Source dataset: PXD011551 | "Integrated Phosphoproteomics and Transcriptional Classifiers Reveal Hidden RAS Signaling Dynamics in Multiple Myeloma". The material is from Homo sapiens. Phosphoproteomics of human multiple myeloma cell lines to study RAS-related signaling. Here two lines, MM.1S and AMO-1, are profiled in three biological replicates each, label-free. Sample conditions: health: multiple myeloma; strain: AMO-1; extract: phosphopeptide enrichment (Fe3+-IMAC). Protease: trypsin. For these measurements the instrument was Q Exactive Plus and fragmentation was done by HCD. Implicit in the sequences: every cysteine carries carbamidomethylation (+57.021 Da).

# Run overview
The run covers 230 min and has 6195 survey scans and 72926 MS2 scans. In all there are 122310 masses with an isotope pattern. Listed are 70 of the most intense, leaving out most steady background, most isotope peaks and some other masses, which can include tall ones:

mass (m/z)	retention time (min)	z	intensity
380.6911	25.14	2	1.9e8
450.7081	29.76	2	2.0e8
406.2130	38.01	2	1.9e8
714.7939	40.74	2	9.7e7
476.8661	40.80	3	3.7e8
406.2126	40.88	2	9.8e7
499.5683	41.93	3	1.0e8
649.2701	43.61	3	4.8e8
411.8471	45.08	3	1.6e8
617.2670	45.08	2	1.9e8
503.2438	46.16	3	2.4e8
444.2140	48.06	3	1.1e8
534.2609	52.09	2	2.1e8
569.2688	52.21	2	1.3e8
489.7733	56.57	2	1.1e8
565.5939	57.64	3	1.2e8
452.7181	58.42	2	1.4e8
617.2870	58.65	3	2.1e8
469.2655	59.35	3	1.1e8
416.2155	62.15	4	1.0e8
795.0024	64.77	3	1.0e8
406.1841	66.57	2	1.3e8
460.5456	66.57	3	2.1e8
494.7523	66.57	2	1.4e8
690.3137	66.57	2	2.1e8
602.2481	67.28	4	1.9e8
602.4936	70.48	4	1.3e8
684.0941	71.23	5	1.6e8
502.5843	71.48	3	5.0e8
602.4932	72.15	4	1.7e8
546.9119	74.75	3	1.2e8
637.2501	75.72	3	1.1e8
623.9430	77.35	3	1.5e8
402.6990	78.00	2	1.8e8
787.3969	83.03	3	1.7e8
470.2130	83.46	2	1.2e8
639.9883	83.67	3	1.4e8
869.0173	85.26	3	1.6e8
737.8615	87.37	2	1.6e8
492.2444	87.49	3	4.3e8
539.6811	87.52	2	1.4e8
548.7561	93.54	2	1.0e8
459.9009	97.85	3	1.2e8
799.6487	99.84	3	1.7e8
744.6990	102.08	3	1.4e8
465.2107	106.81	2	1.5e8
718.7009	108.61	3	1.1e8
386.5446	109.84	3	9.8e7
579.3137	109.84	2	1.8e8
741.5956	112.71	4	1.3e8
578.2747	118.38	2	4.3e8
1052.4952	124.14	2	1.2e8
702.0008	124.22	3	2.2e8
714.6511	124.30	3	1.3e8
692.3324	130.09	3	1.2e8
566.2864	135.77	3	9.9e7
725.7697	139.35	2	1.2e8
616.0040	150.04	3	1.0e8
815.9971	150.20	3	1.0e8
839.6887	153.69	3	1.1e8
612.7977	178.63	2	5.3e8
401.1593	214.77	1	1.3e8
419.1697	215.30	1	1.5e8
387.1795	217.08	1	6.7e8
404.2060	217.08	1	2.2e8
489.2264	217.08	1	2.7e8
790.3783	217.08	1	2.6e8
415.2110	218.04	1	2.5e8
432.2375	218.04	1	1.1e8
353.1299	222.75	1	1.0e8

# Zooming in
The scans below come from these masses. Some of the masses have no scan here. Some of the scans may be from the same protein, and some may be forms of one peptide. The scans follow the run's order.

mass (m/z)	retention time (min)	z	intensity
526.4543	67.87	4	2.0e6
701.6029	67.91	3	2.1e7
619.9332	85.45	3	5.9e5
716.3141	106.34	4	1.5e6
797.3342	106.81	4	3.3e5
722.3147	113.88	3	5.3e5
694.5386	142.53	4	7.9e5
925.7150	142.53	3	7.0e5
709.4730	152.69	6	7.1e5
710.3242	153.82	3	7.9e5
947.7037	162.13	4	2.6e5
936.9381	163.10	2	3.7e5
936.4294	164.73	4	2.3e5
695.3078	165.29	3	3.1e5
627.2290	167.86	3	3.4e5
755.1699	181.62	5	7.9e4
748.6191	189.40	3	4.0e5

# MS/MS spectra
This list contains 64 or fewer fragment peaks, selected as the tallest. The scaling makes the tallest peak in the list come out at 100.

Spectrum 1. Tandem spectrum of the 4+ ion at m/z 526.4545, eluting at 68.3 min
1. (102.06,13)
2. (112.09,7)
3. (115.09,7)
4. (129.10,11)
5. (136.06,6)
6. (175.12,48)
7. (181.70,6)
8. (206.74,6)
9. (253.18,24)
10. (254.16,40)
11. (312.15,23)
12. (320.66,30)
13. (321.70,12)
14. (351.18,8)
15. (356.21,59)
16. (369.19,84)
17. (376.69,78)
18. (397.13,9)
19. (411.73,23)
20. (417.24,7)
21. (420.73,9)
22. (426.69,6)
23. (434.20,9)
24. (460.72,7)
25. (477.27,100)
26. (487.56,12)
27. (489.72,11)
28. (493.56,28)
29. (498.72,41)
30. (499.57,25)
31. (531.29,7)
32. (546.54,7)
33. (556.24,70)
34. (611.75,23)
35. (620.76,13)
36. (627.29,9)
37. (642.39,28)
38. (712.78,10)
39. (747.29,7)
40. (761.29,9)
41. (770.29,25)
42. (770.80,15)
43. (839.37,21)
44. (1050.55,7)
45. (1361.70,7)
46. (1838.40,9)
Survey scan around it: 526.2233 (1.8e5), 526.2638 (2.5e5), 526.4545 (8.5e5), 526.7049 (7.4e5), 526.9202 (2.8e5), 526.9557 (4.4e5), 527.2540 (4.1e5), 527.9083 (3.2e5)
Peak assignments: 369.19 is b3, 376.69 is y5^2, 556.24 is y8^2, 175.12 is y1, 498.72 is y7^2, 254.16 is b2, 770.29 is y12-H3PO4^2, 611.75 is y9-H2O^2, 620.76 is y9^2, 102.06 is imm. E, 489.72 is y7-H2O^2, 712.78 is y11-H3PO4^2, 434.20 is y6^2, 351.18 is b3-H2O, 112.09 is imm. R-NH3
Best match: RPDPDS(+79.97)DEDEDYERER 0.99

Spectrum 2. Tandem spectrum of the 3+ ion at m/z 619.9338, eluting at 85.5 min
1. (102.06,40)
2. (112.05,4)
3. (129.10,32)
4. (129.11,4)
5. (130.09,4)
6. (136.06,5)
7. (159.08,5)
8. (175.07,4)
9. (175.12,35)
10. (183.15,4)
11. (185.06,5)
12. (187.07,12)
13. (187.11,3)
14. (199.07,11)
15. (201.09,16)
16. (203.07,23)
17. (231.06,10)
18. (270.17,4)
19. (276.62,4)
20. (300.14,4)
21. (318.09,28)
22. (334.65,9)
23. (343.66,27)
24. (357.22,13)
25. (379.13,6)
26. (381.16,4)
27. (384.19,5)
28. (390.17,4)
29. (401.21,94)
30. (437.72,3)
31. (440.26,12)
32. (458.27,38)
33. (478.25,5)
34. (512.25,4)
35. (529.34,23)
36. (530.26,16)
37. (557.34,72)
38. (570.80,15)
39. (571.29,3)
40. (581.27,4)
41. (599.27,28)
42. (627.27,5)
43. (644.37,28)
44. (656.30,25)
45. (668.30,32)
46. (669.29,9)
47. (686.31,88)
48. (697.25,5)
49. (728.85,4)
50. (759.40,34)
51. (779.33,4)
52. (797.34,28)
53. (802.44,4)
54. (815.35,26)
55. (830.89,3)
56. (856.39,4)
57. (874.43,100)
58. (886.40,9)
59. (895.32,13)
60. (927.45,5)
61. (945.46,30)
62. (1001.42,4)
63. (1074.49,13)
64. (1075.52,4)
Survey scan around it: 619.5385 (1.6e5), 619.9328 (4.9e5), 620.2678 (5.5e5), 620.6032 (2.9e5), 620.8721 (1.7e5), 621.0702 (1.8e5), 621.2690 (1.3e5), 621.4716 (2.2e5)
Peak assignments: 874.43 is b8, 401.21 is y3, 686.31 is y6-H3PO4, 557.34 is b5, 102.06 is imm. E, 458.27 is b4, 175.12 is y1, 759.40 is b7, 945.46 is b9, 599.27 is y5-H3PO4, 318.09 is SDD internal, 644.37 is b6, 343.66 is y6-H3PO4^2, 815.35 is y7-H3PO4, 529.34 is a5, 203.07 is SD internal, 201.09 is AE internal, 530.26 is y4, 357.22 is b3, 1074.49 is b10, 895.32 is y7-H2O, 440.26 is b4-H2O, 187.07 is DA internal, 231.06 is DD internal, 886.40 is y8-H3PO4, 384.19 is y3-NH3, 697.25 is y5, 927.45 is b9-H2O, 159.08 is DA-CO internal, 185.06 is SD-H2O internal, 512.25 is y4-H2O, 270.17 is b5-H2O^2, 300.14 is y5-H3PO4^2, 1001.42 is y9-H3PO4, 581.27 is b11^2, 129.11 is a1, 175.07 is SD-CO internal, 187.11 is VS internal, 437.72 is b8^2
Best match: RSLTVSDDAESS(+79.97)EPER 0.99

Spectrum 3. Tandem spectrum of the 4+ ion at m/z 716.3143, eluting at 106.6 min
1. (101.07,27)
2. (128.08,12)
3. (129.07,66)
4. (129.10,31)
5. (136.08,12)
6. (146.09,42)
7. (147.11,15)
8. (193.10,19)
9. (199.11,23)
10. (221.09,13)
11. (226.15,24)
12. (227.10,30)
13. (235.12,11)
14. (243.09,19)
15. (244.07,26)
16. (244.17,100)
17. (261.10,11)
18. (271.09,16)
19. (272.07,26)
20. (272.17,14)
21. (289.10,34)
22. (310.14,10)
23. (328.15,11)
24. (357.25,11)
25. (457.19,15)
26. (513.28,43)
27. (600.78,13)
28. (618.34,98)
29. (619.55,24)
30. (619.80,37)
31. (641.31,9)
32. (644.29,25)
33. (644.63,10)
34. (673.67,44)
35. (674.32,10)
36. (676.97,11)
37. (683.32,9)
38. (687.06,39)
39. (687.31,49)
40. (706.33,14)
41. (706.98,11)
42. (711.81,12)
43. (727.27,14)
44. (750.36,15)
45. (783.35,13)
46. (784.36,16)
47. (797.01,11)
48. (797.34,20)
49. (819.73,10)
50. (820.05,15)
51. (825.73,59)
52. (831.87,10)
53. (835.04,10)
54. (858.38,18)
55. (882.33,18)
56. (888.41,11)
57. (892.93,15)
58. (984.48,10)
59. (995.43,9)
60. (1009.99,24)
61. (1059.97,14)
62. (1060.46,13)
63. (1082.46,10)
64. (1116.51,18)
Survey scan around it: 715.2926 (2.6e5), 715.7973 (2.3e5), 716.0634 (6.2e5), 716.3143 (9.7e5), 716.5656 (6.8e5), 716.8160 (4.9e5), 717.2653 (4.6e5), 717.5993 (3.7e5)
Peak assignments: 244.17 is y2, 289.10 is b2, 129.10 is y1-H2O, 101.07 is a1, 272.07 is b2-NH3, 226.15 is y2-H2O, 1009.99 is y17-H3PO4^2, 858.38 is y21^3, 271.09 is b2-H2O, 457.19 is PETE internal, 147.11 is y1, 892.93 is y15-H3PO4^2, 706.33 is y17^3, 727.27 is b6-H2O, 711.81 is parent-NH3^4, 261.10 is a2, 357.25 is y3, 328.15 is PET internal, 310.14 is PET-H2O internal
Best match: QCPETEPHDT(+79.97)KEENSRDLEELPK with an M+1 precursor 0.50 / QCPETEPHDTKEENS(+79.97)RDLEELPK with an M+1 precursor 0.35
Localization is not certain.

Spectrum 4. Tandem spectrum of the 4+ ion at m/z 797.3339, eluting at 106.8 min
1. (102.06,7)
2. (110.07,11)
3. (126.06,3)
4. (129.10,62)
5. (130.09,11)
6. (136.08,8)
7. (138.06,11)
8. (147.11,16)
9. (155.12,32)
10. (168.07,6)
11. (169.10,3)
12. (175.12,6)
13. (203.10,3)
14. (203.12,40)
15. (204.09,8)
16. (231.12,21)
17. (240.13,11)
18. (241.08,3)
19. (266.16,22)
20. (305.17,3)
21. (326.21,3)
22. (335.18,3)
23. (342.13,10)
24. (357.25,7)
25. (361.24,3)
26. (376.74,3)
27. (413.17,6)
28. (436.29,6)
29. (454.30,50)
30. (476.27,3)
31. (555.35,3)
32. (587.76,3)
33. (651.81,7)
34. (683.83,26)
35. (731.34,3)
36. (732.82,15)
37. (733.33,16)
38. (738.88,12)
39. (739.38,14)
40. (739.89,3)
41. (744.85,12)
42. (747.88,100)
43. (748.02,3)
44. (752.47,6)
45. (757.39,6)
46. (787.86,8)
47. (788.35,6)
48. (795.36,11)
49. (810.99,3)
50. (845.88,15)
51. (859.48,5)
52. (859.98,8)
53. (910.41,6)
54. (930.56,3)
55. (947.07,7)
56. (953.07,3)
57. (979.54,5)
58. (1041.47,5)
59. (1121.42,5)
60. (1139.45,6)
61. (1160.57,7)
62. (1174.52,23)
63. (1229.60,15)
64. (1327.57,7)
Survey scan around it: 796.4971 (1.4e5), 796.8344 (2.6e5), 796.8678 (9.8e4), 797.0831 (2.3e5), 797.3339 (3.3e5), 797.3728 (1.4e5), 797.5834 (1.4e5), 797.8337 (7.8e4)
Peak assignments: 129.10 is y1-H2O, 203.12 is a2, 1174.52 is y10, 147.11 is y1, 845.88 is y15^2, 744.85 is y13^2, 130.09 is y1-NH3, 795.36 is y14^2, 136.08 is imm. Y, 651.81 is y11^2, 102.06 is imm. E, 910.41 is y16^2, 587.76 is y10^2, 361.24 is y3, 476.27 is y4
Best match: VMEEKDEY(+79.97)SSSETTGEKPEQNDDDTIK with an M+2 precursor 0.30 / VMEEKDEYS(+79.97)SSETTGEKPEQNDDDTIK with an M+2 precursor 0.30 / VMEEKDEYSS(+79.97)SETTGEKPEQNDDDTIK with an M+2 precursor 0.20 / VMEEKDEYSSS(+79.97)ETTGEKPEQNDDDTIK with an M+2 precursor 0.10
Localization is not certain.

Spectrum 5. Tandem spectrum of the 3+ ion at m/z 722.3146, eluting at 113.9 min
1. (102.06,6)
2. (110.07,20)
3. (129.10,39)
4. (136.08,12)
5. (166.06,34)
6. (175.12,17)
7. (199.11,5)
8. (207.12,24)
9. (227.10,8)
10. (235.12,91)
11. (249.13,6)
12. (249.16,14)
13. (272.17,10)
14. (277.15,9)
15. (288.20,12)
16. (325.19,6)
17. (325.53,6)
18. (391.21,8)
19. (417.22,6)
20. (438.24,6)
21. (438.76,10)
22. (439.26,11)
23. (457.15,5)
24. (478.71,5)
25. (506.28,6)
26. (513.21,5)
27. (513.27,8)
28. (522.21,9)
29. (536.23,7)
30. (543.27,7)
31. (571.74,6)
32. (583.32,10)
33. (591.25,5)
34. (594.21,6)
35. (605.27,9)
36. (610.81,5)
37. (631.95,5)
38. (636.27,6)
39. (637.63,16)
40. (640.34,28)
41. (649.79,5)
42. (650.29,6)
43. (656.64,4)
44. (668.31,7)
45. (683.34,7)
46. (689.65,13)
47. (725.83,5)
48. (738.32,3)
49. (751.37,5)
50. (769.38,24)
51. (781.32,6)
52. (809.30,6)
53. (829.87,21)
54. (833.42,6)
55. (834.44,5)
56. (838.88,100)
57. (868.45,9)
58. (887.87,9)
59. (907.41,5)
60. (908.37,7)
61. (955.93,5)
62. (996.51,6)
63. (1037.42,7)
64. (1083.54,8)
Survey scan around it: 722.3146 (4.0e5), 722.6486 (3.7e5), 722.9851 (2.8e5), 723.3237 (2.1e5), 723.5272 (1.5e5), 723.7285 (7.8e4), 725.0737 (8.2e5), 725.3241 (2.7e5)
Peak assignments: 838.88 is y15-H3PO4^2, 235.12 is PH internal, 129.10 is a2, 640.34 is y6-H3PO4, 769.38 is y7-H3PO4, 207.12 is PH-CO internal, 110.07 is imm. H, 175.12 is y1, 689.65 is parent-H3PO4^3, 288.20 is y2, 583.32 is y5-H3PO4, 868.45 is y8-H3PO4, 887.87 is y15^2, 391.21 is b4, 1083.54 is y10-H3PO4, 227.10 is PE internal, 668.31 is y12-H3PO4^2, 536.23 is b10^2, 594.21 is PEDDH internal, 102.06 is imm. E, 650.29 is b12^2 isotope, 996.51 is y9-H3PO4, 725.83 is y13-H3PO4^2, 907.41 is y16-H3PO4^2, 955.93 is y17-H3PO4^2, 610.81 is y11-H3PO4^2, 457.15 is PEDD internal, 199.11 is PE-CO internal, 591.25 is b11-H2O^2, 649.79 is b12^2, 738.32 is y6
Best match: GVPHPEDDHSQVEGPES(+79.97)LR 0.99

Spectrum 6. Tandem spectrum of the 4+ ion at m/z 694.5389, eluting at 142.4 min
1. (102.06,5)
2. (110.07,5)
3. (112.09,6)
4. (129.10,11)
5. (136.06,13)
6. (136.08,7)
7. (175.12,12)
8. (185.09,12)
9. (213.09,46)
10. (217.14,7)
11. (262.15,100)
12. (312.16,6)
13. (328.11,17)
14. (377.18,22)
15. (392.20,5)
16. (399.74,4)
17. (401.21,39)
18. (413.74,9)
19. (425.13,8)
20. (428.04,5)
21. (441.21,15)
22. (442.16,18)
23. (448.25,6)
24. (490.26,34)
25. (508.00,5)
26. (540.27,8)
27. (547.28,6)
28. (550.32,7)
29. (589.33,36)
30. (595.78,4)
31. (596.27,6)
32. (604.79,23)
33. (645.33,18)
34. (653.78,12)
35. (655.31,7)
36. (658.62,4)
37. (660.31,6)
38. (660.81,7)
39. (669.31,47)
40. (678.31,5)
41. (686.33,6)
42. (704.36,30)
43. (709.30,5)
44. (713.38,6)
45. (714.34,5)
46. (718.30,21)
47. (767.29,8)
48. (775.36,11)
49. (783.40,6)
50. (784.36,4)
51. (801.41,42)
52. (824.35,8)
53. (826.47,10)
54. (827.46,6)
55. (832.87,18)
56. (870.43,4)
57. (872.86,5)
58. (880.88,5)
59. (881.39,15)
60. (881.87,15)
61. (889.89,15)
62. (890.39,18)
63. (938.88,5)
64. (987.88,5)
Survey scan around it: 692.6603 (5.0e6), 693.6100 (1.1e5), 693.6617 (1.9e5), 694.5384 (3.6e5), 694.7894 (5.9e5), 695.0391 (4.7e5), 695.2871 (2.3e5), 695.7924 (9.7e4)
Peak assignments: 262.15 is y2, 213.09 is PD internal, 801.41 is y7, 401.21 is y7^2, 589.33 is y5, 490.26 is y4, 704.36 is y6, 377.18 is y3, 718.30 is b11-H3PO4^2, 442.16 is PDDN internal, 328.11 is PDD internal, 185.09 is PD-CO internal, 175.12 is y1, 653.78 is b10-H3PO4^2, 826.47 is b6, 413.74 is b6^2, 767.29 is b11^2, 540.27 is PDVLD internal, 824.35 is b13-H3PO4^2, 136.08 is imm. Y, 550.32 is b4, 312.16 is PDV internal, 783.40 is y7-H2O, 112.09 is imm. R-NH3, 596.27 is b9-H3PO4^2, 448.25 is b7-H3PO4^2, 713.38 is b5, 110.07 is imm. H, 102.06 is imm. E, 392.20 is y7-H2O^2, 938.88 is b15-H3PO4^2
Best match: RKQHYLS(+79.97)S(+79.97)EDEPDDNPDVLDSR 0.99

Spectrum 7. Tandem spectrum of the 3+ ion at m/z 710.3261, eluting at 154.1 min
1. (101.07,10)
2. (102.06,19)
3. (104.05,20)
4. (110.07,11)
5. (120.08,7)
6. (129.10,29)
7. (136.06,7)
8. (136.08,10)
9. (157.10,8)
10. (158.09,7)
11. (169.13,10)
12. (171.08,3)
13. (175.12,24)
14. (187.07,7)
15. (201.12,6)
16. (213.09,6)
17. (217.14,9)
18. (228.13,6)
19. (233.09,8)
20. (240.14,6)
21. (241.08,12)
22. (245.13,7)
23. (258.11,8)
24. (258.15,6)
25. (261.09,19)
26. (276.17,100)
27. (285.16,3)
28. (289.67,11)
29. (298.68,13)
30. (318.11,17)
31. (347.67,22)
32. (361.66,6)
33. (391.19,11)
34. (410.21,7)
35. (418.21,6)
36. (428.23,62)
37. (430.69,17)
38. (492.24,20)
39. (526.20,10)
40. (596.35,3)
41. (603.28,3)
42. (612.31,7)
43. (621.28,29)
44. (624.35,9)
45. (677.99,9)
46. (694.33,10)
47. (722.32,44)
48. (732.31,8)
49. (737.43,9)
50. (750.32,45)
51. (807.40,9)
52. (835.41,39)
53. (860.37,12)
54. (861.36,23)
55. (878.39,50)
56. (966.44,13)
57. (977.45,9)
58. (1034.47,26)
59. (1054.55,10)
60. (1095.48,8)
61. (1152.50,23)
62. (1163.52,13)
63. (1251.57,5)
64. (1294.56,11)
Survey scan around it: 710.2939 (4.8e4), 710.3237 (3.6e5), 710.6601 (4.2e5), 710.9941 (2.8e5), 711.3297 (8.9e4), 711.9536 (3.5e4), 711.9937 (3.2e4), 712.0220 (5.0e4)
Peak assignments: 276.17 is y2, 428.23 is b4-H3PO4, 878.39 is y7, 750.32 is y6, 722.32 is b6, 835.41 is b7, 621.28 is y5, 129.10 is GV-CO internal, 1034.47 is y9, 175.12 is y1, 861.36 is y7-NH3, 1152.50 is b10, 104.05 is imm. M, 492.24 is y4, 102.06 is imm. E, 261.09 is ME internal, 318.11 is MEG internal, 430.69 is y7-H2O^2, 966.44 is b8, 1163.52 is y10, 860.37 is y7-H2O, 391.19 is y3, 1294.56 is y11, 101.07 is imm. Q, 694.33 is a6, 526.20 is b4, 624.35 is b6-H3PO4, 217.14 is IM-CO internal, 737.43 is b7-H3PO4, 807.40 is a7, 977.45 is y8, 157.10 is GV internal, 233.09 is ME-CO internal, 732.31 is y6-H2O, 1095.48 is b9, 258.11 is QE internal, 187.07 is EG internal, 158.09 is y1-NH3, 245.13 is IM internal, 418.21 is b7^2, 361.66 is b6^2, 258.15 is b2, 228.13 is VQ internal, 1251.57 is b11, 603.28 is y5-H2O, 285.16 is GVQ internal
Best match: RTST(+79.97)PVIMEGVQEETDTR 0.50 / RTS(+79.97)TPVIMEGVQEETDTR 0.40 / RT(+79.97)STPVIMEGVQEETDTR 0.05
Localization is not certain.

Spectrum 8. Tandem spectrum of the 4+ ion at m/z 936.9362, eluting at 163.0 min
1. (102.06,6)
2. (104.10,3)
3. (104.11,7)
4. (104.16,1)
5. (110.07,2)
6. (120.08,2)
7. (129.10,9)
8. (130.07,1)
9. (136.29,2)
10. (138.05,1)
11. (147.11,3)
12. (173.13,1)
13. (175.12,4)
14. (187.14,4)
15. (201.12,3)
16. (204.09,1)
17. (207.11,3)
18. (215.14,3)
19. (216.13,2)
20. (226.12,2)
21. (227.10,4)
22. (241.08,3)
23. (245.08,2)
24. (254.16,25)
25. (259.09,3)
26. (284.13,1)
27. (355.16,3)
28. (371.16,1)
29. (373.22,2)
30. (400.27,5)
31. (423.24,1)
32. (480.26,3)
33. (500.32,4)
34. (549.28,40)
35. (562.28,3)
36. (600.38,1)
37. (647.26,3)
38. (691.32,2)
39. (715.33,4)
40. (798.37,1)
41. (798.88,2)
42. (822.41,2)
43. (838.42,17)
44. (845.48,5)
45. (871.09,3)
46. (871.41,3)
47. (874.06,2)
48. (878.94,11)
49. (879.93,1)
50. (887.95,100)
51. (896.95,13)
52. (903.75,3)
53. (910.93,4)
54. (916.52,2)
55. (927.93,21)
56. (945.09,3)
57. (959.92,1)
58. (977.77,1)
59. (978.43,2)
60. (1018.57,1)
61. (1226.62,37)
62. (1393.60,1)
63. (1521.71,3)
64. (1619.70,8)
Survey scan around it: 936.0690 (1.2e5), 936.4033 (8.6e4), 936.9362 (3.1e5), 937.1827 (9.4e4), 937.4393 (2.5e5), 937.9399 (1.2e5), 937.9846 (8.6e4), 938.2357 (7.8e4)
Peak assignments: 1226.62 is b12, 129.10 is y1-H2O, 102.06 is imm. E, 910.93 is y17-H3PO4^2, 715.33 is y12^2, 201.12 is b2, 147.11 is y1, 798.88 is y14-H3PO4^2 isotope, 110.07 is imm. H, 120.08 is imm. F, 173.13 is a2, 977.77 is y27^3, 959.92 is y17^2, 798.37 is y14-H3PO4^2
Best match: LSSGPEQITLEASSTEGHPGAPS(+79.97)PQHTDQTEAFQK with an M+2 precursor 0.35 / something else 0.65

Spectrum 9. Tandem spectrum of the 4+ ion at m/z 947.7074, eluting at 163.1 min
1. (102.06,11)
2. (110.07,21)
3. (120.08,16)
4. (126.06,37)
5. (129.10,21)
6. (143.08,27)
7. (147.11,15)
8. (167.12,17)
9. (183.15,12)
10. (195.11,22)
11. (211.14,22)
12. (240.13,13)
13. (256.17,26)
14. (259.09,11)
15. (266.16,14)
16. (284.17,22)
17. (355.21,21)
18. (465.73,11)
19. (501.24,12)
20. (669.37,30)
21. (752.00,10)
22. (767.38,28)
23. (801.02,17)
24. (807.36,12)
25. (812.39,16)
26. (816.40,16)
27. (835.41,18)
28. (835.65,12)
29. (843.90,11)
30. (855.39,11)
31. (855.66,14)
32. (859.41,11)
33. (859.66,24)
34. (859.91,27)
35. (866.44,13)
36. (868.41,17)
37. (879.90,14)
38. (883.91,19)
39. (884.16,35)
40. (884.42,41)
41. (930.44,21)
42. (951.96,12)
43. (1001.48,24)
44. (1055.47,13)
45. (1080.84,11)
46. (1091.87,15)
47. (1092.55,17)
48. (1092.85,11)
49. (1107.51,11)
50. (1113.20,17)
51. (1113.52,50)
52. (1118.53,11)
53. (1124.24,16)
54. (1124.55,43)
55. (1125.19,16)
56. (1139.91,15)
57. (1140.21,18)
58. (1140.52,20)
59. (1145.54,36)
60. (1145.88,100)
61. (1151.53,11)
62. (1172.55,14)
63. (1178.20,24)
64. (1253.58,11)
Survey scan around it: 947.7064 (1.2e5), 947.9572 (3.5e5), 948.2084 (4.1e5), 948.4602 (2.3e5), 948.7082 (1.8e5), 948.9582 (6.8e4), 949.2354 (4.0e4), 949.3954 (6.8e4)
Peak assignments: 1145.88 is y31^3, 1113.52 is y30^3, 884.42 is y32^4 2nd isotope, 884.16 is y32^4 isotope, 669.37 is y7, 143.08 is b2, 256.17 is b3, 1001.48 is y10, 1178.20 is y32^3, 284.17 is y2, 355.21 is y3, 930.44 is y9, 129.10 is y1-H2O, 110.07 is imm. H, 883.91 is y32^4, 120.08 is imm. F, 816.40 is y8, 147.11 is y1, 266.16 is y2-H2O, 501.24 is y10^2, 465.73 is y9^2, 102.06 is imm. E, 843.90 is y17-NH3^2
Best match: AAIPPPVYEEQDRPRS(+79.97)PTGPSNSFLANM(+15.99)GGTVAHK 0.55 / AAIPPPVYEEQDRPRSPTGPS(+79.97)NSFLANM(+15.99)GGTVAHK 0.10 / AAIPPPVYEEQDRPRSPTGPSNS(+79.97)FLANM(+15.99)GGTVAHK 0.10 / AAIPPPVYEEQDRPRSPT(+79.97)GPSNSFLANM(+15.99)GGTVAHK 0.10 / something else 0.15
Localization is not certain.

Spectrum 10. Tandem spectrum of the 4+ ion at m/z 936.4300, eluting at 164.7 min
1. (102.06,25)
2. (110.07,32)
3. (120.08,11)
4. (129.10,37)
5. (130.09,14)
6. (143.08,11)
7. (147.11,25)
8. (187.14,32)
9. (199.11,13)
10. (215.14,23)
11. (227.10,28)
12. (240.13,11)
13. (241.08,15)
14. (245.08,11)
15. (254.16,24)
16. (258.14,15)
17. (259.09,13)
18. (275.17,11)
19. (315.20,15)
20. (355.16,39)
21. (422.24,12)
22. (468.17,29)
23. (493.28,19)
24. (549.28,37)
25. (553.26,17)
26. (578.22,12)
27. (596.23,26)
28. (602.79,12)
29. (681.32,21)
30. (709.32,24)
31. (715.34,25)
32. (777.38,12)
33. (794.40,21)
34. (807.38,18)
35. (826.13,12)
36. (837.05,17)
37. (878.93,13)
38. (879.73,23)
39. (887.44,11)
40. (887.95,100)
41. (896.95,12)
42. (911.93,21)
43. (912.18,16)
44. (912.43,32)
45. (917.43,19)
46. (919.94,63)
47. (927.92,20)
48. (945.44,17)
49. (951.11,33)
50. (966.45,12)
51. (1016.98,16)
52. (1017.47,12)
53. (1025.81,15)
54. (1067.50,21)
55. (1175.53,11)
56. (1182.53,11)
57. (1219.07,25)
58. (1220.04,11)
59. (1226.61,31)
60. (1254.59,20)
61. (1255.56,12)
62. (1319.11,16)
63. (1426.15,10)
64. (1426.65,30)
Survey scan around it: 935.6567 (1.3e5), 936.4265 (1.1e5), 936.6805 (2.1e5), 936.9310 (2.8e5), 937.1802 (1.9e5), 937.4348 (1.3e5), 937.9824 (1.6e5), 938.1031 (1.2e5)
Peak assignments: 919.94 is y17^2, 355.16 is PEQ internal, 129.10 is y1-H2O, 951.11 is y27^3, 187.14 is IT-CO internal, 912.43 is parent-H3PO4^4 2nd isotope, 110.07 is imm. H, 1426.65 is y27^2 isotope, 227.10 is PE internal, 102.06 is imm. E, 147.11 is y1, 715.34 is y12^2, 215.14 is IT internal, 879.73 is y25^3, 911.93 is parent-H3PO4^4, 1067.50 is y9, 794.40 is b8-H3PO4, 681.32 is b7-H3PO4, 1254.59 is y24^2, 493.28 is y4, 917.43 is y26^3, 807.38 is y14^2, 553.26 is b6-H3PO4, 912.18 is parent-H3PO4^4 isotope, 1016.98 is y19^2, 1319.11 is y25^2, 258.14 is y2-NH3, 130.09 is y1-NH3, 199.11 is PE-CO internal, 966.45 is y8, 602.79 is y10^2, 422.24 is y3, 275.17 is y2, 120.08 is imm. F, 1175.53 is y22^2, 1426.15 is y27^2
Best match: LSS(+79.97)GPEQITLEASSTEGHPGAPSPQHTDQTEAFQK 0.50 / LS(+79.97)SGPEQITLEASSTEGHPGAPSPQHTDQTEAFQK 0.45
Localization is not certain.

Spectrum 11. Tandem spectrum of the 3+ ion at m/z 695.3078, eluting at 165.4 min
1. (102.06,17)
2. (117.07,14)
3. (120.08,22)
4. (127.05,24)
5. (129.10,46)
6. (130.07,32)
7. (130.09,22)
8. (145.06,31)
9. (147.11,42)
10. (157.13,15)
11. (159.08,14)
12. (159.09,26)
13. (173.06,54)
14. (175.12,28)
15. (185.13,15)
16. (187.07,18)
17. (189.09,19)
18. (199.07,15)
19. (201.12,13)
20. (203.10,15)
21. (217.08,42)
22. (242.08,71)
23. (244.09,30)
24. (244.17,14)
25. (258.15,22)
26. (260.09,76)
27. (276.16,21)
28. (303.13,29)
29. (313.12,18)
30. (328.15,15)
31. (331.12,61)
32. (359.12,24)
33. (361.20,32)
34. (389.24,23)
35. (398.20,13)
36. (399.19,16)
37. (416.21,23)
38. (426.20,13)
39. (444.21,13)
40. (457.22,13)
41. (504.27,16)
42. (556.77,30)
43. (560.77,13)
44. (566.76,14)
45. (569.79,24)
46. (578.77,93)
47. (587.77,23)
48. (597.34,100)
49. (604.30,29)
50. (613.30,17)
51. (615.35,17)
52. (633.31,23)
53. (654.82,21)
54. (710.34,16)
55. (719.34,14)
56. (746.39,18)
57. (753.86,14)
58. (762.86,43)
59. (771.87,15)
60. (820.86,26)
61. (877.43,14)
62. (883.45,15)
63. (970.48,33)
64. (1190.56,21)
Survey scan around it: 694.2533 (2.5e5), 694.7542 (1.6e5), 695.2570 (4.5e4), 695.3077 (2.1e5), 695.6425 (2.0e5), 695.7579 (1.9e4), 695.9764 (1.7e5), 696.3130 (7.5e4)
Peak assignments: 260.09 is b3, 242.08 is b3-H2O, 331.12 is b4, 129.10 is y1-H2O, 147.11 is y1, 970.48 is y8, 145.06 is b2, 303.13 is a4, 820.86 is y14^2, 127.05 is b2-H2O, 569.79 is y10-H3PO4^2, 389.24 is y3, 633.31 is y5, 416.21 is a5, 130.09 is y1-NH3, 258.15 is y2-H2O, 276.16 is y2, 313.12 is b4-H2O, 746.39 is y6, 102.06 is imm. E, 613.30 is y11-H3PO4^2, 504.27 is y4, 771.87 is y14-H3PO4^2, 883.45 is y7, 117.07 is a2, 444.21 is b5, 426.20 is b5-H2O
Best match: GSDALSETSS(+79.97)VSHIEDLEK 0.90 / GSDALSETS(+79.97)SVSHIEDLEK 0.05
Localization is not certain.

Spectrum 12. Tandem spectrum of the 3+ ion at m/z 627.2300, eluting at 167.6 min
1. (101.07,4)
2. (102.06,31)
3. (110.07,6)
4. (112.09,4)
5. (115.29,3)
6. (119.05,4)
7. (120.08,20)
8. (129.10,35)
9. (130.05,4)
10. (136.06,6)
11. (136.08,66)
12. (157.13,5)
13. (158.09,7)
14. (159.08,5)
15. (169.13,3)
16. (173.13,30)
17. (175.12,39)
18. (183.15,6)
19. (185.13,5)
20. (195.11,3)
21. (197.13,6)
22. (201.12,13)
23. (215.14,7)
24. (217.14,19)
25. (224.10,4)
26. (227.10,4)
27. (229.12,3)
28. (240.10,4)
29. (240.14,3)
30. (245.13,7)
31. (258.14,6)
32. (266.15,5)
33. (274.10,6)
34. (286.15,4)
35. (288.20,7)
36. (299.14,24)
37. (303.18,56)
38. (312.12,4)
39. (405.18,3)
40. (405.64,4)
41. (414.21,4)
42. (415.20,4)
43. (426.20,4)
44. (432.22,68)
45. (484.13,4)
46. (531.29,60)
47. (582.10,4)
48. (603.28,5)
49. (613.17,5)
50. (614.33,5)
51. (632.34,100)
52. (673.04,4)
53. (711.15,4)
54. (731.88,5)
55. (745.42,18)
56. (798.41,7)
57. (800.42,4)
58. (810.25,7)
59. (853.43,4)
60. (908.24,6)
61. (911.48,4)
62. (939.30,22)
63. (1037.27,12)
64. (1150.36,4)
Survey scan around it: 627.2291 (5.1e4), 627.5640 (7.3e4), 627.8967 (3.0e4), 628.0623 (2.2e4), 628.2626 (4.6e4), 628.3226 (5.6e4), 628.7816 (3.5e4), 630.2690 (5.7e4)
Peak assignments: 632.34 is y5, 432.22 is y3, 136.08 is imm. Y, 531.29 is y4, 303.18 is y2, 175.12 is y1, 102.06 is imm. E, 173.13 is TV-CO internal, 299.14 is a2, 745.42 is y6, 201.12 is TV internal, 1037.27 is b8-H3PO4, 158.09 is y1-NH3, 215.14 is LT internal, 197.13 is LT-H2O internal, 908.24 is b7-H3PO4, 614.33 is y5-H2O, 266.15 is y4^2, 1150.36 is b9-H3PO4, 414.21 is y3-H2O, 415.20 is y3-NH3, 101.07 is imm. Q, 286.15 is y2-NH3, 112.09 is imm. R-NH3
Best match: YYS(+79.97)DS(+79.97)DDELTVEQR 0.65 / Y(+79.97)YSDS(+79.97)DDELTVEQR 0.10 / YY(+79.97)SDS(+79.97)DDELTVEQR 0.10 / Y(+79.97)YS(+79.97)DSDDELTVEQR 0.10
Localization is not certain.

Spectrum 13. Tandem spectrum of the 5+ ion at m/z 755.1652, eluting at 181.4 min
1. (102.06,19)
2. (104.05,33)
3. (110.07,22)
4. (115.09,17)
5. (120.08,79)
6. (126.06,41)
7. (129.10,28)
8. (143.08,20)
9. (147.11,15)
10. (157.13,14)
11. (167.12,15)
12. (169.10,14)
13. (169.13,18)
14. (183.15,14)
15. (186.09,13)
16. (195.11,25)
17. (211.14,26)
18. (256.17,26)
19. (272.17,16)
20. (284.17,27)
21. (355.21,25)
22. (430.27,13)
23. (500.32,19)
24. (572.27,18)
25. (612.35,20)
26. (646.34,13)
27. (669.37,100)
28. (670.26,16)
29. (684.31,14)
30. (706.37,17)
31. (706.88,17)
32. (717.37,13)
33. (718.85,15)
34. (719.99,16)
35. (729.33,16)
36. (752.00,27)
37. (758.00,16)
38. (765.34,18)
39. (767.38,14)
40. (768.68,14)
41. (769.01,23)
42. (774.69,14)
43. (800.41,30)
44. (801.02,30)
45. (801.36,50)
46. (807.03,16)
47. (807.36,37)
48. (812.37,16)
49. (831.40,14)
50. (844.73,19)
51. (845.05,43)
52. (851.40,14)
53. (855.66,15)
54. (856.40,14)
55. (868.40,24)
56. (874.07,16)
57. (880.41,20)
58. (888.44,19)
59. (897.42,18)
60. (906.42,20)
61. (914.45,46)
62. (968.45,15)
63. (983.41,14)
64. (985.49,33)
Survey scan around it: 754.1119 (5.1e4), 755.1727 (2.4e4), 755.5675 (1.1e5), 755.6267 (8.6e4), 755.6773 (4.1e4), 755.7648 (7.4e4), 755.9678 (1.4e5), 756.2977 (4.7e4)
Peak assignments: 669.37 is y7, 120.08 is imm. F, 914.45 is y9, 104.05 is imm. M, 985.49 is y10, 800.41 is y8, 129.10 is y1-H2O, 284.17 is y2, 256.17 is b3, 355.21 is y3, 110.07 is imm. H, 143.08 is b2, 612.35 is y6, 102.06 is imm. E, 897.42 is y9-NH3, 115.09 is a2, 147.11 is y1, 968.45 is y10-NH3, 767.38 is y15^2
Best match: AAIPPPVYEEQDRPRS(+79.97)PTGPSNSFLANMGGTVAHK 0.60 / AAIPPPVYEEQDRPRSPT(+79.97)GPSNSFLANMGGTVAHK 0.10 / AAIPPPVYEEQDRPRSPTGPS(+79.97)NSFLANMGGTVAHK 0.05 / AAIPPPVYEEQDRPRSPTGPSNS(+79.97)FLANMGGTVAHK 0.05 / something else 0.20
Localization is not certain.

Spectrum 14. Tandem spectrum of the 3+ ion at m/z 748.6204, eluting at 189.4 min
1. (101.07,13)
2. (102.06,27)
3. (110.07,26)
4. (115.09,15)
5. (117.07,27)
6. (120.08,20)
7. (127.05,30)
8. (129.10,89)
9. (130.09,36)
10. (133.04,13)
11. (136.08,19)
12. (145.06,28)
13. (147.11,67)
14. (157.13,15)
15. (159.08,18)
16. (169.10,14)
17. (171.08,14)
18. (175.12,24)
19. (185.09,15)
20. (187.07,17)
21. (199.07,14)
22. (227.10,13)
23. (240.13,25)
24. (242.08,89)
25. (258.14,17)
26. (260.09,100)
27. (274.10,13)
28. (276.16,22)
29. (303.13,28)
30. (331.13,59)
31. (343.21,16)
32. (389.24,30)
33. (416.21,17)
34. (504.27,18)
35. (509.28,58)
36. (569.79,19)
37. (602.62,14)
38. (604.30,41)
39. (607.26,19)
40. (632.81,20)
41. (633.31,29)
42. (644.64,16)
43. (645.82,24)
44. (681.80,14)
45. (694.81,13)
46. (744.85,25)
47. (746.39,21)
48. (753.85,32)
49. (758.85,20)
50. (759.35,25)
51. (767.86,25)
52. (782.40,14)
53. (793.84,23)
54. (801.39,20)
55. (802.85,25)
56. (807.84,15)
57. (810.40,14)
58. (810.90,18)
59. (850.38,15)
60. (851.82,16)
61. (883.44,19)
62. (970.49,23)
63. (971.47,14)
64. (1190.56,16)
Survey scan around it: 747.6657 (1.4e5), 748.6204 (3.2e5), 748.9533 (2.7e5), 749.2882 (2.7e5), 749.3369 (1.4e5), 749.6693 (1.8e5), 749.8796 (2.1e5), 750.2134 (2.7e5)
Peak assignments: 260.09 is b3, 129.10 is y1-H2O, 242.08 is b3-H2O, 147.11 is y1, 331.13 is b4, 130.09 is y1-NH3, 127.05 is b2-H2O, 389.24 is y3, 633.31 is y5, 303.13 is a4, 145.06 is b2, 102.06 is imm. E, 117.07 is a2, 110.07 is imm. H, 970.49 is y8, 276.16 is y2, 746.39 is y6, 883.44 is y7, 569.79 is y10-H3PO4^2, 504.27 is y4, 159.08 is DA-CO internal, 258.14 is y2-H2O, 187.07 is DA internal, 274.10 is SDA internal
Best match: GSDALS(+79.97)ETS(+79.97)S(+79.97)VSHIEDLEK 0.45 / GSDALS(+79.97)ET(+79.97)SS(+79.97)VSHIEDLEK 0.30 / GSDALSET(+79.97)S(+79.97)S(+79.97)VSHIEDLEK 0.10 / something else 0.15
Localization is not certain.

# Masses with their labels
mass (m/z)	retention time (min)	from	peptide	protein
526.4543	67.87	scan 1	RPDPDS(+79.97)DEDEDYERER	RBM17
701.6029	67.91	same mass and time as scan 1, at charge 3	RPDPDS(+79.97)DEDEDYERER	RBM17
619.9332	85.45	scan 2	RSLTVSDDAESS(+79.97)EPER	BOD1L1
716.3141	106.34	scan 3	QCPETEPHDT(+79.97)KEENSRDLEELPK with an M+1 precursor (site uncertain)	BOD1L1
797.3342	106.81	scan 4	VMEEKDEY(+79.97)SSSETTGEKPEQNDDDTIK with an M+2 precursor (site uncertain)	BOD1L1
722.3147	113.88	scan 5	GVPHPEDDHSQVEGPES(+79.97)LR	PDXDC1
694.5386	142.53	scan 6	RKQHYLS(+79.97)S(+79.97)EDEPDDNPDVLDSR	BOD1L1
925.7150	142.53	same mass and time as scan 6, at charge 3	RKQHYLS(+79.97)S(+79.97)EDEPDDNPDVLDSR	BOD1L1
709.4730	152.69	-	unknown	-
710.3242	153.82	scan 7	RTST(+79.97)PVIMEGVQEETDTR (site uncertain)	BOD1L1
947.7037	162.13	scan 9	AAIPPPVYEEQDRPRS(+79.97)PTGPSNSFLANM(+15.99)GGTVAHK (site uncertain)	RBM17
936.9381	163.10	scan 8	LSSGPEQITLEASSTEGHPGAPS(+79.97)PQHTDQTEAFQK with an M+2 precursor (only a guess)	PDXDC1, if the peptide is right
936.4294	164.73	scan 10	LSS(+79.97)GPEQITLEASSTEGHPGAPSPQHTDQTEAFQK (site uncertain)	PDXDC1
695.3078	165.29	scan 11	GSDALSETSS(+79.97)VSHIEDLEK (site uncertain)	PDXDC1
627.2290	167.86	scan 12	YYS(+79.97)DS(+79.97)DDELTVEQR (site uncertain)	BOD1L1
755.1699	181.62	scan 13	AAIPPPVYEEQDRPRS(+79.97)PTGPSNSFLANMGGTVAHK (site uncertain)	RBM17
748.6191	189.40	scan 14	GSDALS(+79.97)ETS(+79.97)S(+79.97)VSHIEDLEK (site uncertain)	PDXDC1

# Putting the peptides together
- Scans 1, 9 and 13: 2 peptides of Splicing factor 45 (RBM17, Q96I25). These scans cover residues 150-165 and 207-241 of its 401 residues.
- Scans 2, 3, 4, 6, 7 and 12: 6 peptides of Biorientation of chromosomes in cell division protein 1-like 1 (BOD1L1, Q8NFC6). These scans cover residues 480-493, 657-674, 2773-2794, 2801-2823, 2835-2861 and 2953-2968 of its 3051 residues.
- Scans 5, 10, 11 and 14: 3 peptides of Pyridoxal-dependent decarboxylase domain-containing protein 1 (PDXDC1, Q6P996). These scans cover residues 713-731 and 735-788 of its 788 residues. Scan 8 may belong here too.